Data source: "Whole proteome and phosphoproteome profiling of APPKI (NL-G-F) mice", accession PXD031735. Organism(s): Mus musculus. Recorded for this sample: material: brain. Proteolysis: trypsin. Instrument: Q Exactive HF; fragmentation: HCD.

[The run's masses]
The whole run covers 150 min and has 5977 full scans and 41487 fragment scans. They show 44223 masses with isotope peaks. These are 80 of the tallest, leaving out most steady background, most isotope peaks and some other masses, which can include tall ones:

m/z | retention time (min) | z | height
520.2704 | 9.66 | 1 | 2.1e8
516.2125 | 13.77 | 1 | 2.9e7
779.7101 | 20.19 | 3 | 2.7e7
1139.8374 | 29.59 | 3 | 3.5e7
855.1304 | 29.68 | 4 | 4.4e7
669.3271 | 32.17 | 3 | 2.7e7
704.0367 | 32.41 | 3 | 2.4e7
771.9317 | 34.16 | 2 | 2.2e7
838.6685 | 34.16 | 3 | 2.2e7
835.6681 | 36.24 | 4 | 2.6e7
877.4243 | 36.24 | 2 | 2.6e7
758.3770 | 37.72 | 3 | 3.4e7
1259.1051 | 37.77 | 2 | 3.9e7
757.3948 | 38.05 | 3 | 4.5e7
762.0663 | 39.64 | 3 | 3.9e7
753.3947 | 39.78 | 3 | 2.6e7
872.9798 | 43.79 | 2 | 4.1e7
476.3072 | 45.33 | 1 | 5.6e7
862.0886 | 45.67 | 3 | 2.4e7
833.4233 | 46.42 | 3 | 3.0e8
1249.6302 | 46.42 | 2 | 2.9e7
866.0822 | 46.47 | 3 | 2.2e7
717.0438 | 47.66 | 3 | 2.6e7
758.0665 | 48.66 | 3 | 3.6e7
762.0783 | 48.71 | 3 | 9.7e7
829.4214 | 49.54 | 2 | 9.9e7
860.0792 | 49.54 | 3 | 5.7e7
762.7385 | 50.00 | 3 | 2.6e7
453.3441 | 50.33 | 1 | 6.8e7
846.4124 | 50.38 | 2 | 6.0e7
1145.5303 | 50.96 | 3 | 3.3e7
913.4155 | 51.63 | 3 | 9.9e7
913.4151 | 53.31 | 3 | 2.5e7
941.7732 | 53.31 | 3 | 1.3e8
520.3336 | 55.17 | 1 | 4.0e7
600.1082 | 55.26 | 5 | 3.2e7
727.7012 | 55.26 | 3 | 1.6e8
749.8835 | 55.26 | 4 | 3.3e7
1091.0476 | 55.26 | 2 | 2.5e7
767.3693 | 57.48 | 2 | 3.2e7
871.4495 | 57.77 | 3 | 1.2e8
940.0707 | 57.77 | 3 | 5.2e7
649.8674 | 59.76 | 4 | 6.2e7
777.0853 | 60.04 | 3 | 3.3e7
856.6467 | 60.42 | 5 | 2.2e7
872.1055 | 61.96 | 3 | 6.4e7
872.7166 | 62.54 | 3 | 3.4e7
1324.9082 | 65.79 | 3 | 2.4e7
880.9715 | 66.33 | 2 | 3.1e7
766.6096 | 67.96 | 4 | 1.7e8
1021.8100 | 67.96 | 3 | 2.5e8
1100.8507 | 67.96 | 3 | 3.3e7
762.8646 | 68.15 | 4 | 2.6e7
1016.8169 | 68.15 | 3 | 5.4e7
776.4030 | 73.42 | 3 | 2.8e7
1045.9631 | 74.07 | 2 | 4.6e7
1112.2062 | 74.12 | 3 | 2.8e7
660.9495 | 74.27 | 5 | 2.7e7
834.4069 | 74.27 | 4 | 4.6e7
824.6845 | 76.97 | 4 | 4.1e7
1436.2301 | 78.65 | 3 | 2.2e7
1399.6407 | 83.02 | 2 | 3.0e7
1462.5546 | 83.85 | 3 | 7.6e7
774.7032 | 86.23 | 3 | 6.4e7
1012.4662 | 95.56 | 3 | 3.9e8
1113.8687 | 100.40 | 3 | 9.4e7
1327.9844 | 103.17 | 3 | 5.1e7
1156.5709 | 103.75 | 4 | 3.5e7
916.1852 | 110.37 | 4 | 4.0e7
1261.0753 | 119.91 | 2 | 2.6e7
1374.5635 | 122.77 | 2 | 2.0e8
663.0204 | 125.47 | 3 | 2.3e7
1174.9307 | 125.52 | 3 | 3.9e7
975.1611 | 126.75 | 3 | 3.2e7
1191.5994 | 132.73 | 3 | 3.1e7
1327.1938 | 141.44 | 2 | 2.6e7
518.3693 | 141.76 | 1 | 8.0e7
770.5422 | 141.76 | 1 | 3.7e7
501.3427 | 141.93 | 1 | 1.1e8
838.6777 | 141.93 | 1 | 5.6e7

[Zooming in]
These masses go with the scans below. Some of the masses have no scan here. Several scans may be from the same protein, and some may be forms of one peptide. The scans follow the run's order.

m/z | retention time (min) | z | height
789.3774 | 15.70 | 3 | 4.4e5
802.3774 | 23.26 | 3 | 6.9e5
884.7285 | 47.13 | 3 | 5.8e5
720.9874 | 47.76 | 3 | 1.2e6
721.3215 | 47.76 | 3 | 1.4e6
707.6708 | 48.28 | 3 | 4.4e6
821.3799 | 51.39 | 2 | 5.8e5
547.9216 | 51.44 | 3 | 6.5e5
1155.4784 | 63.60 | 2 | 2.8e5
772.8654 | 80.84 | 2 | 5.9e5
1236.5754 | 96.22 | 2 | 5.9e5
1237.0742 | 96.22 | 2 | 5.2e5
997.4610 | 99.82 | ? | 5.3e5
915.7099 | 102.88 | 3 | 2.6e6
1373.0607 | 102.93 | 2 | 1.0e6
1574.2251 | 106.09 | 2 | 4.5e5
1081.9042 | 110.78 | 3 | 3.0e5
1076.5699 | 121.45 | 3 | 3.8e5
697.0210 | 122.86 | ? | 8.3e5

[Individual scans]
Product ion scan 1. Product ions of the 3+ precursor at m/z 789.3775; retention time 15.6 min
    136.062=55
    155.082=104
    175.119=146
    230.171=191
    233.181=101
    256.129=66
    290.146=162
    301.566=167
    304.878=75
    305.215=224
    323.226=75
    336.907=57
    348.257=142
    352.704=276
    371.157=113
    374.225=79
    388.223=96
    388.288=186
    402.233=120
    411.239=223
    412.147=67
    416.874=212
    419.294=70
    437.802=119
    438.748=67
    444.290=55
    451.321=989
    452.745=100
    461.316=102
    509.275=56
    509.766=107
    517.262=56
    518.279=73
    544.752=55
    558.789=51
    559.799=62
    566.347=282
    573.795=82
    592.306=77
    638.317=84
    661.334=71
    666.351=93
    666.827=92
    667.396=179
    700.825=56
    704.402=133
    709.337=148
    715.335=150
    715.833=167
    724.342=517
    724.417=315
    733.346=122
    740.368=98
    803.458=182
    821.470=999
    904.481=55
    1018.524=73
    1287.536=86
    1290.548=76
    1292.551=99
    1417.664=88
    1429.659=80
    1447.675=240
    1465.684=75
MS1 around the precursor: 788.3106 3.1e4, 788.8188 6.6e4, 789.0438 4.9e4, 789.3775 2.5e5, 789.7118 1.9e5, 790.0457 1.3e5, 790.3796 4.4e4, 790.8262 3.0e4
Ions assigned: y1 451.321, y2 566.347, y3 667.396, y4 724.417, y5 821.470, y5++ 411.239, b1 461.316, y5-H2O 803.458, y5-H2O++ 402.233, b4-H3PO4 704.402, b4-H3PO4++ 352.704, b5-H3PO4++ 388.223, b6-H3PO4 904.481, b6-H3PO4++ 452.745, b7-H3PO4 1018.524, b7-H3PO4++ 509.766, b8-H3PO4++ 573.795, b9-H3PO4++ 638.317, b10-H3PO4++ 666.827, b11-H3PO4 1447.675, b11-H3PO4++ 724.342, internal PG 155.082, internal PGT 256.129, internal DPGT 371.157, whole tag 305.215
Peptide: (tmtpro)-RSSS(ph)AENQEGDPGTDK(tmtpro)
Certainty: moderate
Could also be: (tmtpro)-RSS(ph)SAENQEGDPGTDK(tmtpro) (very weak); (tmtpro)-RS(ph)SSAENQEGDPGTDK(tmtpro) (very weak)
Same sequence; the site is what is uncertain.

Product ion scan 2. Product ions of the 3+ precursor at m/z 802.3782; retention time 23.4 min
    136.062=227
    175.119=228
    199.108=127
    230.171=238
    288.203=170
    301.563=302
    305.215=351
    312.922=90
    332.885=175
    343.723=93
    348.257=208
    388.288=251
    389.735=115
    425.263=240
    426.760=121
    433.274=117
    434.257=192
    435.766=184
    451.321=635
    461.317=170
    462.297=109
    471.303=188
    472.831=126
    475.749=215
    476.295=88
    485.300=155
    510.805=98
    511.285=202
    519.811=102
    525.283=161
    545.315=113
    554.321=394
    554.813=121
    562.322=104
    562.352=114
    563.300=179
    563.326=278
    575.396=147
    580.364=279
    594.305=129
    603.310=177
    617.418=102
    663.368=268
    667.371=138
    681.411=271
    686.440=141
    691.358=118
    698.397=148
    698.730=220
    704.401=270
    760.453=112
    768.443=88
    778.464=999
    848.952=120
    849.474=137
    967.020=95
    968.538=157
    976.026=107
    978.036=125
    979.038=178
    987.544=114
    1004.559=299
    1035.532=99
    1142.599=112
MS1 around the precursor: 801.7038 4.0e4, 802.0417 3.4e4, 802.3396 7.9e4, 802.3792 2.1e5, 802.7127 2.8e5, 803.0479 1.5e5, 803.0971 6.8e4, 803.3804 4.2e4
Ions assigned: y1 451.321, y2 580.364, y3 681.411, y4 778.464, y4++ 389.735, y6 1004.559, b1 461.317, b2 617.418, y2-H2O 562.352, y4-H2O 760.453, b3-H3PO4 686.440, b3-H3PO4++ 343.723, b5-H3PO4++ 475.749, b6-H3PO4++ 525.283, whole tag 305.215
Peptide: (tmtpro)-RRS(ph)PS(ph)VSS(ph)PEPTEK(tmtpro)
Certainty: weak
Could also be: (tmtpro)-RRS(ph)PSVS(ph)S(ph)PEPTEK(tmtpro) (very weak); (tmtpro)-RRS(ph)PS(ph)VS(ph)SPEPTEK(tmtpro) (very weak)
Same sequence; the site is what is uncertain.

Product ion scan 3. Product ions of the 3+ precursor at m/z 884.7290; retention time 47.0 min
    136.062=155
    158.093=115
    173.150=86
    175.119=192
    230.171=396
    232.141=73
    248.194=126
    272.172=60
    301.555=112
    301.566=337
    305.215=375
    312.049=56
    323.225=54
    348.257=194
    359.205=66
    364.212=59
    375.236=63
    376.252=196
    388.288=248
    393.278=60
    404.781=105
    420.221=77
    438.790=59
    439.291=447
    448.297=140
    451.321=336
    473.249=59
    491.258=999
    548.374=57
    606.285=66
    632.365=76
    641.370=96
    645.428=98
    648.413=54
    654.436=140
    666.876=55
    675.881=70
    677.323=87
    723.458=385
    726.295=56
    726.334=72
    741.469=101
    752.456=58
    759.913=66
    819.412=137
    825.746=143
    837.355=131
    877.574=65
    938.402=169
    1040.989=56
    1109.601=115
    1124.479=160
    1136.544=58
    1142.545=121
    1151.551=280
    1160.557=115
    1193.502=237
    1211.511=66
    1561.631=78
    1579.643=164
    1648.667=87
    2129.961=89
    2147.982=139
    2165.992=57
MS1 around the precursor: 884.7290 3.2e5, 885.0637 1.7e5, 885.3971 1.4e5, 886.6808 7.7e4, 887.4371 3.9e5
Ions assigned: y1 175.119, y2 232.141, y4 420.221, y5 491.258, y6 606.285, y7 677.323, y8 837.355, y9 938.402, y10 1124.479, b1 376.252, b2++ 404.781, y1-NH3 158.093, y5-H2O 473.249, y11-H3PO4 1193.502, y15-H3PO4 1579.643, b3-H3PO4 877.574, b3-H3PO4++ 439.291, b7-H3PO4++ 632.365, a1 348.257, whole tag 305.215
Peptide: (tmtpro)-AK(tmtpro)S(ph)PSSDS(ph)WTC(cam)ADASTGR
Certainty: strong
Could also be: (tmtpro)-AK(tmtpro)S(ph)PSS(ph)DSWTC(cam)ADASTGR (very weak); (tmtpro)-AK(tmtpro)S(ph)PS(ph)SDSWTC(cam)ADASTGR (very weak)
Same sequence; the site is what is uncertain.

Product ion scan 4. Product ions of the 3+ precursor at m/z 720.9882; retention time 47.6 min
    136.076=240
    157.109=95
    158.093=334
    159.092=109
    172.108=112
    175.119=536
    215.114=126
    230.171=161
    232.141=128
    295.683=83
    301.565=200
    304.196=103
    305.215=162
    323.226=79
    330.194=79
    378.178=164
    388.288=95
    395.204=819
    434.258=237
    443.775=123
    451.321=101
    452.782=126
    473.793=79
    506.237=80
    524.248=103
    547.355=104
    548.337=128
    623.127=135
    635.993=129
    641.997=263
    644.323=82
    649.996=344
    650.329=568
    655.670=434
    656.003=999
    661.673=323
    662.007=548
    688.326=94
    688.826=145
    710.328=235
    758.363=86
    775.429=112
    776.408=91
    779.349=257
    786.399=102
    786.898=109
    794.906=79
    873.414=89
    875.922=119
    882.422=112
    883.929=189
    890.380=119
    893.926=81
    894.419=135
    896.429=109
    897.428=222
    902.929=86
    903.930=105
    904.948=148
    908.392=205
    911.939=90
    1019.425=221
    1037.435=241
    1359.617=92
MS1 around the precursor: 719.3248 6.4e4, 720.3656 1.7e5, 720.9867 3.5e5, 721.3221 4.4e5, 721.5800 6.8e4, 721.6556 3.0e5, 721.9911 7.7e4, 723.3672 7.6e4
Ions assigned: y1 175.119, y2 232.141, y3 395.204, y4 524.248, y5 710.328, b1 434.258, b2++ 295.683, y1-H2O 157.109, y1-NH3 158.093, y2-NH3 215.114, y3-NH3 378.178, y4-H2O 506.237, y6-H3PO4 779.349, y7-H3PO4 908.392, y8-H3PO4 1037.435, b3-H3PO4++ 330.194, prec-H3PO4+++ 688.326, immonium Y 136.076, immonium W 159.092, whole tag 305.215
Peptide: (tmtpro)-ERS(ph)LREES(ph)WEYGR
Certainty: very strong
Could also be: nothing close

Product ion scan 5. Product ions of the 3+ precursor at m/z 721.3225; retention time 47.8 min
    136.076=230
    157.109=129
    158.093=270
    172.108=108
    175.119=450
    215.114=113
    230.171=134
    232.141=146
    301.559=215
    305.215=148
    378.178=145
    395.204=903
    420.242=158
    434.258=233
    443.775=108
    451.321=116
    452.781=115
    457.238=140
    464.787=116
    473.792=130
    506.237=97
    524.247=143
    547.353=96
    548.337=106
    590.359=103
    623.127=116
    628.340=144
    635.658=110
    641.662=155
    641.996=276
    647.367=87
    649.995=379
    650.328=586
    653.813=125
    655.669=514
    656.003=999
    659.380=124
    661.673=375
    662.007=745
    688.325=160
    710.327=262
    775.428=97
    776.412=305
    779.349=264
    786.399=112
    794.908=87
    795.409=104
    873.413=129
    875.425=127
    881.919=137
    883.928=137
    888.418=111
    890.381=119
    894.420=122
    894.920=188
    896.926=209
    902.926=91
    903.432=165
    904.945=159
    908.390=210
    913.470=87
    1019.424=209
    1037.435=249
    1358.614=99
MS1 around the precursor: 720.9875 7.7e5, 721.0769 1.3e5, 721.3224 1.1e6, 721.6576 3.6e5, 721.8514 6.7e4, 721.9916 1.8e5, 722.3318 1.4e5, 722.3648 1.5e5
Ions assigned: y1 175.119, y2 232.141, y3 395.204, y4 524.247, y5 710.327, b1 434.258, b2 590.359, y1-H2O 157.109, y1-NH3 158.093, y2-NH3 215.114, y3-NH3 378.178, y4-H2O 506.237, y6-H3PO4 779.349, y7-H3PO4 908.390, y8-H3PO4 1037.435, y10-H3PO4++ 653.813, b3-H3PO4 659.380, b5-H3PO4++ 464.787, prec-H3PO4+++ 688.325, immonium Y 136.076, whole tag 305.215
Peptide: (tmtpro)-ERS(ph)LREES(ph)WEYGR isolated at M+1
Certainty: very strong
Could also be: nothing close

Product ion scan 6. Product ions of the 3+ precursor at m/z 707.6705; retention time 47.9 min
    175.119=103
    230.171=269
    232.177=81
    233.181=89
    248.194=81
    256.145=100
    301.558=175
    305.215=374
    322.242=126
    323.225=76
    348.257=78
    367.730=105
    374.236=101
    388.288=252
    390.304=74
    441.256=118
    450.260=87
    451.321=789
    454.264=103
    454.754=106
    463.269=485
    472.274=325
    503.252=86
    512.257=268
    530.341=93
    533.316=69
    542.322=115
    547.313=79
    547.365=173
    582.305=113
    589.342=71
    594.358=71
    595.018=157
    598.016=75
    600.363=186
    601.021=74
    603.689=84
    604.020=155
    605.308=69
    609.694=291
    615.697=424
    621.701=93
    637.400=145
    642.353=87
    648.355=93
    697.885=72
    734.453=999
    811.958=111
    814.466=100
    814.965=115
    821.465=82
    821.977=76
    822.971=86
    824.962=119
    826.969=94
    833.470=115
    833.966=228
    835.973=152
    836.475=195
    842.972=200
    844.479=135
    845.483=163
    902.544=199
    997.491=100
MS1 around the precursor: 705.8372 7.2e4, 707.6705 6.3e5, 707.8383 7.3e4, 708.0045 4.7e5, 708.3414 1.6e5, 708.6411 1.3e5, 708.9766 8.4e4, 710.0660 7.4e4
Ions assigned: y1 451.321, y2 637.400, y3 734.453, y3++ 367.730, y5 902.544, b2-H3PO4 530.341, whole tag 305.215
Peptide: (tmtpro)-S(ph)RS(ph)RTS(ph)PAPWK(tmtpro)
Certainty: very weak
Could also be: (tmtpro)-S(ph)RSRT(ph)S(ph)PAPWK(tmtpro) (very weak)
Same sequence; the site is what is uncertain.

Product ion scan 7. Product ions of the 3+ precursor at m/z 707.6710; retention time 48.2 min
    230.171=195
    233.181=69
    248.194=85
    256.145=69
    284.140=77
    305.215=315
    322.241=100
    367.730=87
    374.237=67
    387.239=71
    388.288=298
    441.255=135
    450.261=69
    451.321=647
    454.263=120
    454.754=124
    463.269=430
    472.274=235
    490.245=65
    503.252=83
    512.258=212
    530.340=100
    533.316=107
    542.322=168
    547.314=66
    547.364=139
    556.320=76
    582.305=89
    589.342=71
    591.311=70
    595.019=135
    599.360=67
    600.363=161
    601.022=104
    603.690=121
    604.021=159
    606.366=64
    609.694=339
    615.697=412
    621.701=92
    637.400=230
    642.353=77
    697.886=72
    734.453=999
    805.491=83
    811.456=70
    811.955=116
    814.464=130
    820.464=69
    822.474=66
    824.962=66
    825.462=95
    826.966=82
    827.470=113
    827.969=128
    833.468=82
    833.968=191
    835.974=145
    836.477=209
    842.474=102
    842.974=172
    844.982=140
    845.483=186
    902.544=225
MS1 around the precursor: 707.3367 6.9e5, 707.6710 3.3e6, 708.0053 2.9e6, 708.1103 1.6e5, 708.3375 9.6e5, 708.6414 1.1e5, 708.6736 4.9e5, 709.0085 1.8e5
Ions assigned: y1 451.321, y2 637.400, y3 734.453, y3++ 367.730, y4 805.491, y5 902.544, b2-H3PO4 530.340, b4-H3PO4++ 387.239, whole tag 305.215
Peptide: (tmtpro)-S(ph)RSRT(ph)S(ph)PAPWK(tmtpro)
Certainty: moderate
Could also be: (tmtpro)-SRS(ph)RT(ph)S(ph)PAPWK(tmtpro) (very weak); (tmtpro)-S(ph)RS(ph)RTS(ph)PAPWK(tmtpro) (very weak)
Same sequence; the site is what is uncertain.

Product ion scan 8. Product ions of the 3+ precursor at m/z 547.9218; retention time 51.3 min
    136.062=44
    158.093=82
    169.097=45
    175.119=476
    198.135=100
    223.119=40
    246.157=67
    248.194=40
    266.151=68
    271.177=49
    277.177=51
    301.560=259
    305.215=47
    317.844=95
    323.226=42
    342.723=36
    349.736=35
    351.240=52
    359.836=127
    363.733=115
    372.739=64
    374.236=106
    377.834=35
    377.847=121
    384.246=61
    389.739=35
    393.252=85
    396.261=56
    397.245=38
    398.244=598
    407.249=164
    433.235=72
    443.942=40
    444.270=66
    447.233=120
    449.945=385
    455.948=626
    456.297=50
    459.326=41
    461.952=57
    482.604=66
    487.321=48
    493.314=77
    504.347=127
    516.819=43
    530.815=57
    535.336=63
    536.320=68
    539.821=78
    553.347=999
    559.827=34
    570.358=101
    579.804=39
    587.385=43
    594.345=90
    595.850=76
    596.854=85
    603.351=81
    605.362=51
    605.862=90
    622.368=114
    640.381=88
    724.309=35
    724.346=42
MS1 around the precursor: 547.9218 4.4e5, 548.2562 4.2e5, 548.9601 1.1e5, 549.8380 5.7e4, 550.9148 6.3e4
Ions assigned: y1 175.119, y4 456.297, y5 553.347, y5++ 277.177, y1-NH3 158.093, y2-NH3 271.177, y5-NH3 536.320, y6-H3PO4 622.368, y7-H3PO4++ 389.739, b2-H3PO4 487.321, internal PPA 266.151, whole tag 305.215
Peptide: (tmtpro)-S(ph)LT(ph)RS(ph)PPAIR
Certainty: very strong
Could also be: nothing close

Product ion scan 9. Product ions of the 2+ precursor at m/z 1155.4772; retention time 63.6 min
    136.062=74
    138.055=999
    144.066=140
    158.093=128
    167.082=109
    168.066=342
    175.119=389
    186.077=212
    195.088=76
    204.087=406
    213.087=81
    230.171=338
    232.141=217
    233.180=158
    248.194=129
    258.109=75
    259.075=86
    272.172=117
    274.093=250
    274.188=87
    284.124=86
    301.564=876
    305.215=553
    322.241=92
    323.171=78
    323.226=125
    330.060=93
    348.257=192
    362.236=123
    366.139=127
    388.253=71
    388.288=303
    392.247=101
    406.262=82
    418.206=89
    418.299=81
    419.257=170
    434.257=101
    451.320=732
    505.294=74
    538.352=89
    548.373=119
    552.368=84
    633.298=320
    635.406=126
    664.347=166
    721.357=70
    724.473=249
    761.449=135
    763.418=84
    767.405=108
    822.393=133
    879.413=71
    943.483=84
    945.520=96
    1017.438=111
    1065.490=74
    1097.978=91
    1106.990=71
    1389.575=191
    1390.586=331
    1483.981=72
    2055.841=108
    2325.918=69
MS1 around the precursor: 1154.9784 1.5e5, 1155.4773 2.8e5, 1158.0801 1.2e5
Ions assigned: y1 175.119, y2 232.141, y4 418.206, y7 633.298, b1 419.257, b5 822.393, b6 879.413, b7 1065.490, y1-NH3 158.093, y10-H3PO4 1017.438, y13-H3PO4 1389.575, whole tag 305.215, y13-H3PO4 isotope 1390.586
Peptide: (tmtpro)-NSNSDGWES(ph)WEGASGEGR isolated at M+1
Certainty: strong
Could also be: nothing close

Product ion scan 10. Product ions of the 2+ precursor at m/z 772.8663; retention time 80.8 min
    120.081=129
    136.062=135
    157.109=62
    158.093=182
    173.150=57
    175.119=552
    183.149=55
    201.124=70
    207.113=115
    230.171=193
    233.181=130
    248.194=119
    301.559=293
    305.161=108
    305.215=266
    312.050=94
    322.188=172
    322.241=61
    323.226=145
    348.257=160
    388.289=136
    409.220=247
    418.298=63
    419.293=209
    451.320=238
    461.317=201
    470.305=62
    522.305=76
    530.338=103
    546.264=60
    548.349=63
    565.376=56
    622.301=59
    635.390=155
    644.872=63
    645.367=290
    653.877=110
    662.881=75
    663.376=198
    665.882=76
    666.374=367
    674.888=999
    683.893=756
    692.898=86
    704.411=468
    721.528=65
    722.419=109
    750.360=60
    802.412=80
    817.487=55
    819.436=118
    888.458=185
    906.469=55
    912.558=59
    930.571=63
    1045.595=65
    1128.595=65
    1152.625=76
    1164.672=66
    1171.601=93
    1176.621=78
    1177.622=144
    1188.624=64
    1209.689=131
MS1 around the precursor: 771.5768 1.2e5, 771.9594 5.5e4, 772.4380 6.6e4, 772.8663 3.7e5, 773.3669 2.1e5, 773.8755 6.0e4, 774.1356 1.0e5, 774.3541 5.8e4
Ions assigned: y1 175.119, y2 322.188, y3 409.220, y4 522.305, y5 635.390, b1 461.317, y1-H2O 157.109, y1-NH3 158.093, y2-NH3 305.161, y6-H3PO4 704.411, y7-H3PO4 819.436, b2-H3PO4 530.338, b3-H3PO4 645.367, immonium F 120.081, whole tag 305.215
Peptide: (tmtpro)-RS(ph)DS(ph)LLSFR
Certainty: very strong
Could also be: nothing close

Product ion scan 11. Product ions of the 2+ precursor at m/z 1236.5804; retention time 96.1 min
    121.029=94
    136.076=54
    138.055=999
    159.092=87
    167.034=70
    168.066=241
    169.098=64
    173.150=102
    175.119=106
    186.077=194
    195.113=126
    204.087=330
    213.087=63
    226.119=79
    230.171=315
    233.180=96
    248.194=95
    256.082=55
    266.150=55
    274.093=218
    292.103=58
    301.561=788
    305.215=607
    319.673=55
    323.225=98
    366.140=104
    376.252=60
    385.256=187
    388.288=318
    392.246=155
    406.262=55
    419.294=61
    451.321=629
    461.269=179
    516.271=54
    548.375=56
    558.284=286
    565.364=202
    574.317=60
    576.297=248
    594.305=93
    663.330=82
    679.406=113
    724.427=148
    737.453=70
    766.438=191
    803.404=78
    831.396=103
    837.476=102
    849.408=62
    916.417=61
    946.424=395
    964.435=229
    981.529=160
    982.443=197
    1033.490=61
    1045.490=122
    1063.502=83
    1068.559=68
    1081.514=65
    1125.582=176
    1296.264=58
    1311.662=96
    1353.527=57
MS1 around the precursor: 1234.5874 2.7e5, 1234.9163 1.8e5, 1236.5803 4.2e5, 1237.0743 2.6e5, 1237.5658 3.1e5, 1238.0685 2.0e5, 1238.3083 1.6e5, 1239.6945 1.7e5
Ions assigned: y1 451.321, y2 565.364, y3 679.406, y4 766.438, y5 837.476, y7 981.529, y8 1068.559, y9 1125.582, y10 1311.662, b1 392.246, b3 594.305, b2-H2O 461.269, b3-H2O 576.297, b4-H3PO4 663.330, b5-H3PO4 849.408, b6-H3PO4 964.435, b7-H3PO4 1063.502, immonium W 159.092, whole tag 305.215
Peptide: (tmtpro)-SSDS(ph)WDVWGSGSASNNK(tmtpro)
Certainty: moderate
Could also be: (tmtpro)-SS(ph)DSWDVWGSGSASNNK(tmtpro) (very weak)
Same sequence; the site is what is uncertain.

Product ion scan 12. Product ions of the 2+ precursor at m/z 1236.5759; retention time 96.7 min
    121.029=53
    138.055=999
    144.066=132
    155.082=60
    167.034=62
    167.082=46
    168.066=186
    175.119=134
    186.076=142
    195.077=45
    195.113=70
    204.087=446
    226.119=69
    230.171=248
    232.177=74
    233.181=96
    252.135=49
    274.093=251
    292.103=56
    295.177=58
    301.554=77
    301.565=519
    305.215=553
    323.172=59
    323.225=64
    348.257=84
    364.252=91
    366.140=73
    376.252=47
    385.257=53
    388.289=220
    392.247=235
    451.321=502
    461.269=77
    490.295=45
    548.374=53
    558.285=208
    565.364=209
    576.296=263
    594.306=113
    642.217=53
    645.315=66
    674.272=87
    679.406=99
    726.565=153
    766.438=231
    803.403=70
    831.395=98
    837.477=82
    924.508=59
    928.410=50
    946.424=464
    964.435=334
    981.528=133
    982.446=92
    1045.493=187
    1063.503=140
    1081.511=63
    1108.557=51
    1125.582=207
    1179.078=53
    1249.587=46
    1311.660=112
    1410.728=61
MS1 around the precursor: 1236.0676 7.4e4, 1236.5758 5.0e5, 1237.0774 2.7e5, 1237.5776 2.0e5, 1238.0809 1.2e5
Ions assigned: y1 451.321, y2 565.364, y3 679.406, y4 766.438, y5 837.477, y6 924.508, y7 981.528, y9 1125.582, y10 1311.660, y11 1410.728, b1 392.247, b3 674.272, y9-NH3 1108.557, b2-H3PO4 461.269, b3-H3PO4 576.296, b6-H3PO4 964.435, b7-H3PO4 1063.503, b8-H3PO4 1249.587, a1 364.252, whole tag 305.215
Peptide: (tmtpro)-SS(ph)DSWDVWGSGSASNNK(tmtpro)
Certainty: moderate
Could also be: (tmtpro)-SSDS(ph)WDVWGSGSASNNK(tmtpro) (very weak)
Same sequence; the site is what is uncertain.

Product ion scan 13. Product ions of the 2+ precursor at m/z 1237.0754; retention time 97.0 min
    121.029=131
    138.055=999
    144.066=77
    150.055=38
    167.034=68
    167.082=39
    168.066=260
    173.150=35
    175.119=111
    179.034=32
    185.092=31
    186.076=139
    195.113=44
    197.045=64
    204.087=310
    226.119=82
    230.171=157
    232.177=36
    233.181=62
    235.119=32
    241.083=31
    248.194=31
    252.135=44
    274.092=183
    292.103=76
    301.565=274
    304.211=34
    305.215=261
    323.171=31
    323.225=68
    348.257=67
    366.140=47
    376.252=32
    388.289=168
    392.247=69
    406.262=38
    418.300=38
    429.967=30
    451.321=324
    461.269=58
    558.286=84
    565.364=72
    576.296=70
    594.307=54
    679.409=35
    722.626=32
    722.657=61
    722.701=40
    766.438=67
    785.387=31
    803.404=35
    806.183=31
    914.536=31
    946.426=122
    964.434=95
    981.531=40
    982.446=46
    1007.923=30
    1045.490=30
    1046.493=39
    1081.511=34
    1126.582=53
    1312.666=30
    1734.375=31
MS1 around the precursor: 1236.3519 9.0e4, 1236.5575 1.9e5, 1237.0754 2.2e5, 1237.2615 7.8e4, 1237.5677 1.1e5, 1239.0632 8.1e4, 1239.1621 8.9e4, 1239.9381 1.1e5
Ions assigned: y1 451.321, y2 565.364, y3 679.409, y4 766.438, y7 981.531, b1 392.247, b3 594.307, b6 982.446, b7 1081.511, b2-H2O 461.269, b3-H2O 576.296, b6-H2O 964.434, whole tag 305.215
Peptide: (tmtpro)-SSDSWDVWGS(ph)GSASNNK(tmtpro) isolated at M+1
Certainty: strong
Could also be: nothing close

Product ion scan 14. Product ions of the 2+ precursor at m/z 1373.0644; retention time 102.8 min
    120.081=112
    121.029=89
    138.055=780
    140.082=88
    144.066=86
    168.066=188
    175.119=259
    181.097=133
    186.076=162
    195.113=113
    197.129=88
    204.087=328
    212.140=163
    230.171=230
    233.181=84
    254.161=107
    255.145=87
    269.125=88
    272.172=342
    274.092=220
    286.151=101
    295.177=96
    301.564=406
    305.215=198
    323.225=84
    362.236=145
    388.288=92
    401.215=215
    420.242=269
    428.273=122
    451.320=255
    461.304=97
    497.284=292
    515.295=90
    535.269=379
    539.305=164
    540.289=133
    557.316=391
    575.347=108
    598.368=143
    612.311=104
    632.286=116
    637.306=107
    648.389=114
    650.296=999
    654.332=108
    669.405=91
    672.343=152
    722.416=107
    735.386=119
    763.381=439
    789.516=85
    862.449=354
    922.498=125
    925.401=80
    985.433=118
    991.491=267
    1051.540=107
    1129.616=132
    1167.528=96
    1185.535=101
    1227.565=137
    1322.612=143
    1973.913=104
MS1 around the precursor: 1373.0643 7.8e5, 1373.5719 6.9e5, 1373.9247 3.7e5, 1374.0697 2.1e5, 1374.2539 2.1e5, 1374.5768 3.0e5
Ions assigned: y1 175.119, y2 272.172, y3 428.273, y4 557.316, y5 672.343, b1 420.242, b2 535.269, b3 650.296, b4 763.381, b5 862.449, b6 991.491, y2-H2O 254.161, y2-NH3 255.145, y4-H2O 539.305, y4-NH3 540.289, y5-H2O 654.332, y8-H3PO4 985.433, y10-H3PO4 1227.565, b3-H2O 632.286, b9-H3PO4 1322.612, a4 735.386, internal ER 286.151, immonium F 120.081, whole tag 305.215
Peptide: (tmtpro)-DDDLVEFS(ph)DLES(ph)EDDERPR
Certainty: very strong
Could also be: nothing close

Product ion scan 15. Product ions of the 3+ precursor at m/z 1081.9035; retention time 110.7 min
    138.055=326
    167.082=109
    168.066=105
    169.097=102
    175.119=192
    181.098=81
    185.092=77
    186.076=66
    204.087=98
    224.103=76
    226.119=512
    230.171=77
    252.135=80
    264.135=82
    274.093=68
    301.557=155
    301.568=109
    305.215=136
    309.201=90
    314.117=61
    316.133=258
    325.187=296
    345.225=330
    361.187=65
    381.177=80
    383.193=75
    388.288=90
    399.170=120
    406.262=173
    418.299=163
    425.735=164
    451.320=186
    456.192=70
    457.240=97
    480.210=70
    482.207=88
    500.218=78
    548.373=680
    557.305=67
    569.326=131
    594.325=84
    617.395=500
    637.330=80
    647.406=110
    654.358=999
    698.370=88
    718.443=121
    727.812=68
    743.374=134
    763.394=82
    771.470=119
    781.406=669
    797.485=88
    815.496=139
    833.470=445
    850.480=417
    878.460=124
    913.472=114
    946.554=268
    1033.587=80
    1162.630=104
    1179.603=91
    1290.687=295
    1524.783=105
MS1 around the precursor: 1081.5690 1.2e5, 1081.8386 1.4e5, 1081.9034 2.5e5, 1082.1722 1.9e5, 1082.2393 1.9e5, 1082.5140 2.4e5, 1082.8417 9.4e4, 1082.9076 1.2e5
Ions assigned: y1 451.320, y2 548.373, y5 913.472, y5++ 457.240, b1 418.299, b3 647.406, b4 718.443, b5 833.470, b6 946.554, b7 1033.587, b8 1162.630, b9 1290.687, y3-H3PO4 617.395, y3-H3PO4++ 309.201, y5-H3PO4 815.496, internal PAM(ox) 316.133, internal VPQ 325.187, whole tag 305.215
Peptide: (tmtpro)-LTQADISEQPAM(ox)TTVVPQVPTS(ph)PK(tmtpro) isolated at M+1
Certainty: very strong
Could also be: nothing close

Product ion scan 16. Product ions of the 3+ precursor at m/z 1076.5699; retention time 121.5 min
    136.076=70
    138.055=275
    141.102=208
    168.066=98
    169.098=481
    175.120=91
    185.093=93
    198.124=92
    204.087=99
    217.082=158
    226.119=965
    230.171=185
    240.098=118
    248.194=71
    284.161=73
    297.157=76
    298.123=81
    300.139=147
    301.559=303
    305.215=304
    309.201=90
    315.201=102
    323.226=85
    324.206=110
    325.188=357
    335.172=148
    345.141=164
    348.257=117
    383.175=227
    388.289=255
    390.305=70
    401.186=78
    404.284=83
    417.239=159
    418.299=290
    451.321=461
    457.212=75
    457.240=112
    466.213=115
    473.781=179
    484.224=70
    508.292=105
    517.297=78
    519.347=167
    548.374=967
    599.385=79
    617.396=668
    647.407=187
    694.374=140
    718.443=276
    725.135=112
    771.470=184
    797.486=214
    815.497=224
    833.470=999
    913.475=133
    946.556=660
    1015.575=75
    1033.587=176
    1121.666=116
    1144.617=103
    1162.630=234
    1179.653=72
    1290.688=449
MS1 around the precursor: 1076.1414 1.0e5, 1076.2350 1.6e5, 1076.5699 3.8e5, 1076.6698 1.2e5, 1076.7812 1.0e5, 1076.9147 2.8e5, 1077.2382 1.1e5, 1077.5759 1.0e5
Ions assigned: y1 451.321, y2 548.374, y5 913.475, y5++ 457.240, b1 418.299, b2 519.347, b3 647.407, b4 718.443, b5 833.470, b6 946.556, b7 1033.587, b8 1162.630, b9 1290.688, y3-H3PO4 617.396, y3-H3PO4++ 309.201, y5-H3PO4 815.497, b7-H2O 1015.575, b8-H2O 1144.617, a1 390.305, internal PA-CO 141.102, internal PA 169.098, internal QP-CO 198.124, internal SE 217.082, internal QP 226.119, internal QPA 297.157, internal PAM 300.139, internal VPQ 325.188, internal SEQ 345.141, internal PAMT 401.186, whole tag 305.215
Peptide: (tmtpro)-LTQADISEQPAMTTVVPQVPTS(ph)PK(tmtpro) isolated at M+1
Certainty: very strong
Could also be: nothing close

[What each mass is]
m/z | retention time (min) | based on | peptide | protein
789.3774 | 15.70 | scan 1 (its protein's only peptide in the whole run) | (tmtpro)-RSSS(ph)AENQEGDPGTDK(tmtpro) (site uncertain) | Nsd2 (rests on one peptide)
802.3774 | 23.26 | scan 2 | (tmtpro)-RRS(ph)PS(ph)VSS(ph)PEPTEK(tmtpro) (site uncertain) | Srrm2
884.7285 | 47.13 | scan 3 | (tmtpro)-AK(tmtpro)S(ph)PSSDS(ph)WTC(cam)ADASTGR (site uncertain) | Arfgap1
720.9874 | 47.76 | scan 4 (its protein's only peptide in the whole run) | (tmtpro)-ERS(ph)LREES(ph)WEYGR | Luc7l (rests on one peptide)
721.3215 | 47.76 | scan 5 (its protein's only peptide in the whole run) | (tmtpro)-ERS(ph)LREES(ph)WEYGR isolated at M+1 | Luc7l (rests on one peptide)
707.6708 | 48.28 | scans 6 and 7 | (tmtpro)-S(ph)RSRT(ph)S(ph)PAPWK(tmtpro) (site uncertain) | Srrm2
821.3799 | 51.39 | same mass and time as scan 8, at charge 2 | (tmtpro)-S(ph)LT(ph)RS(ph)PPAIR | Srrm2
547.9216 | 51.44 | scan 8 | (tmtpro)-S(ph)LT(ph)RS(ph)PPAIR | Srrm2
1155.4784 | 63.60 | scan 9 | (tmtpro)-NSNSDGWES(ph)WEGASGEGR isolated at M+1 | Arfgap1
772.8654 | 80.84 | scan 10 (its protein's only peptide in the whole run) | (tmtpro)-RS(ph)DS(ph)LLSFR | Cdc42ep1 (rests on one peptide)
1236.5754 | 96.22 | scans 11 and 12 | (tmtpro)-SSDS(ph)WDVWGSGSASNNK(tmtpro) (site uncertain) | Arfgap1
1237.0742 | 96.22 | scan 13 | (tmtpro)-SSDSWDVWGS(ph)GSASNNK(tmtpro) isolated at M+1 | Arfgap1
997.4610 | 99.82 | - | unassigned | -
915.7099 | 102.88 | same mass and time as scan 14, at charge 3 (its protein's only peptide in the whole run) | (tmtpro)-DDDLVEFS(ph)DLES(ph)EDDERPR | Chd8 (rests on one peptide)
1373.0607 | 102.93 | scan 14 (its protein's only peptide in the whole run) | (tmtpro)-DDDLVEFS(ph)DLES(ph)EDDERPR | Chd8 (rests on one peptide)
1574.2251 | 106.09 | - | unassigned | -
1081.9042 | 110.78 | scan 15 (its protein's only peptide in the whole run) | (tmtpro)-LTQADISEQPAM(ox)TTVVPQVPTS(ph)PK(tmtpro) isolated at M+1 | Raph1 (rests on one peptide)
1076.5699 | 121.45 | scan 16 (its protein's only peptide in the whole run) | (tmtpro)-LTQADISEQPAMTTVVPQVPTS(ph)PK(tmtpro) isolated at M+1 | Raph1 (rests on one peptide)
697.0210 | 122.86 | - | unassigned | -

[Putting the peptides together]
- Scans 2, 7 and 8: 3 peptides of Serine/arginine repetitive matrix protein 2 (Srrm2, Q8BTI8). These scans cover residues 1681-1694, 1808-1818 and 2019-2028 of its 2703 residues. Scan 6 may belong here too.
- Scans 3, 9, 11, 12 and 13: 3 peptides of ADP-ribosylation factor GTPase-activating protein 1 (Arfgap1, Q9EPJ9). These scans cover residues 340-357 and 359-393 of its 414 residues.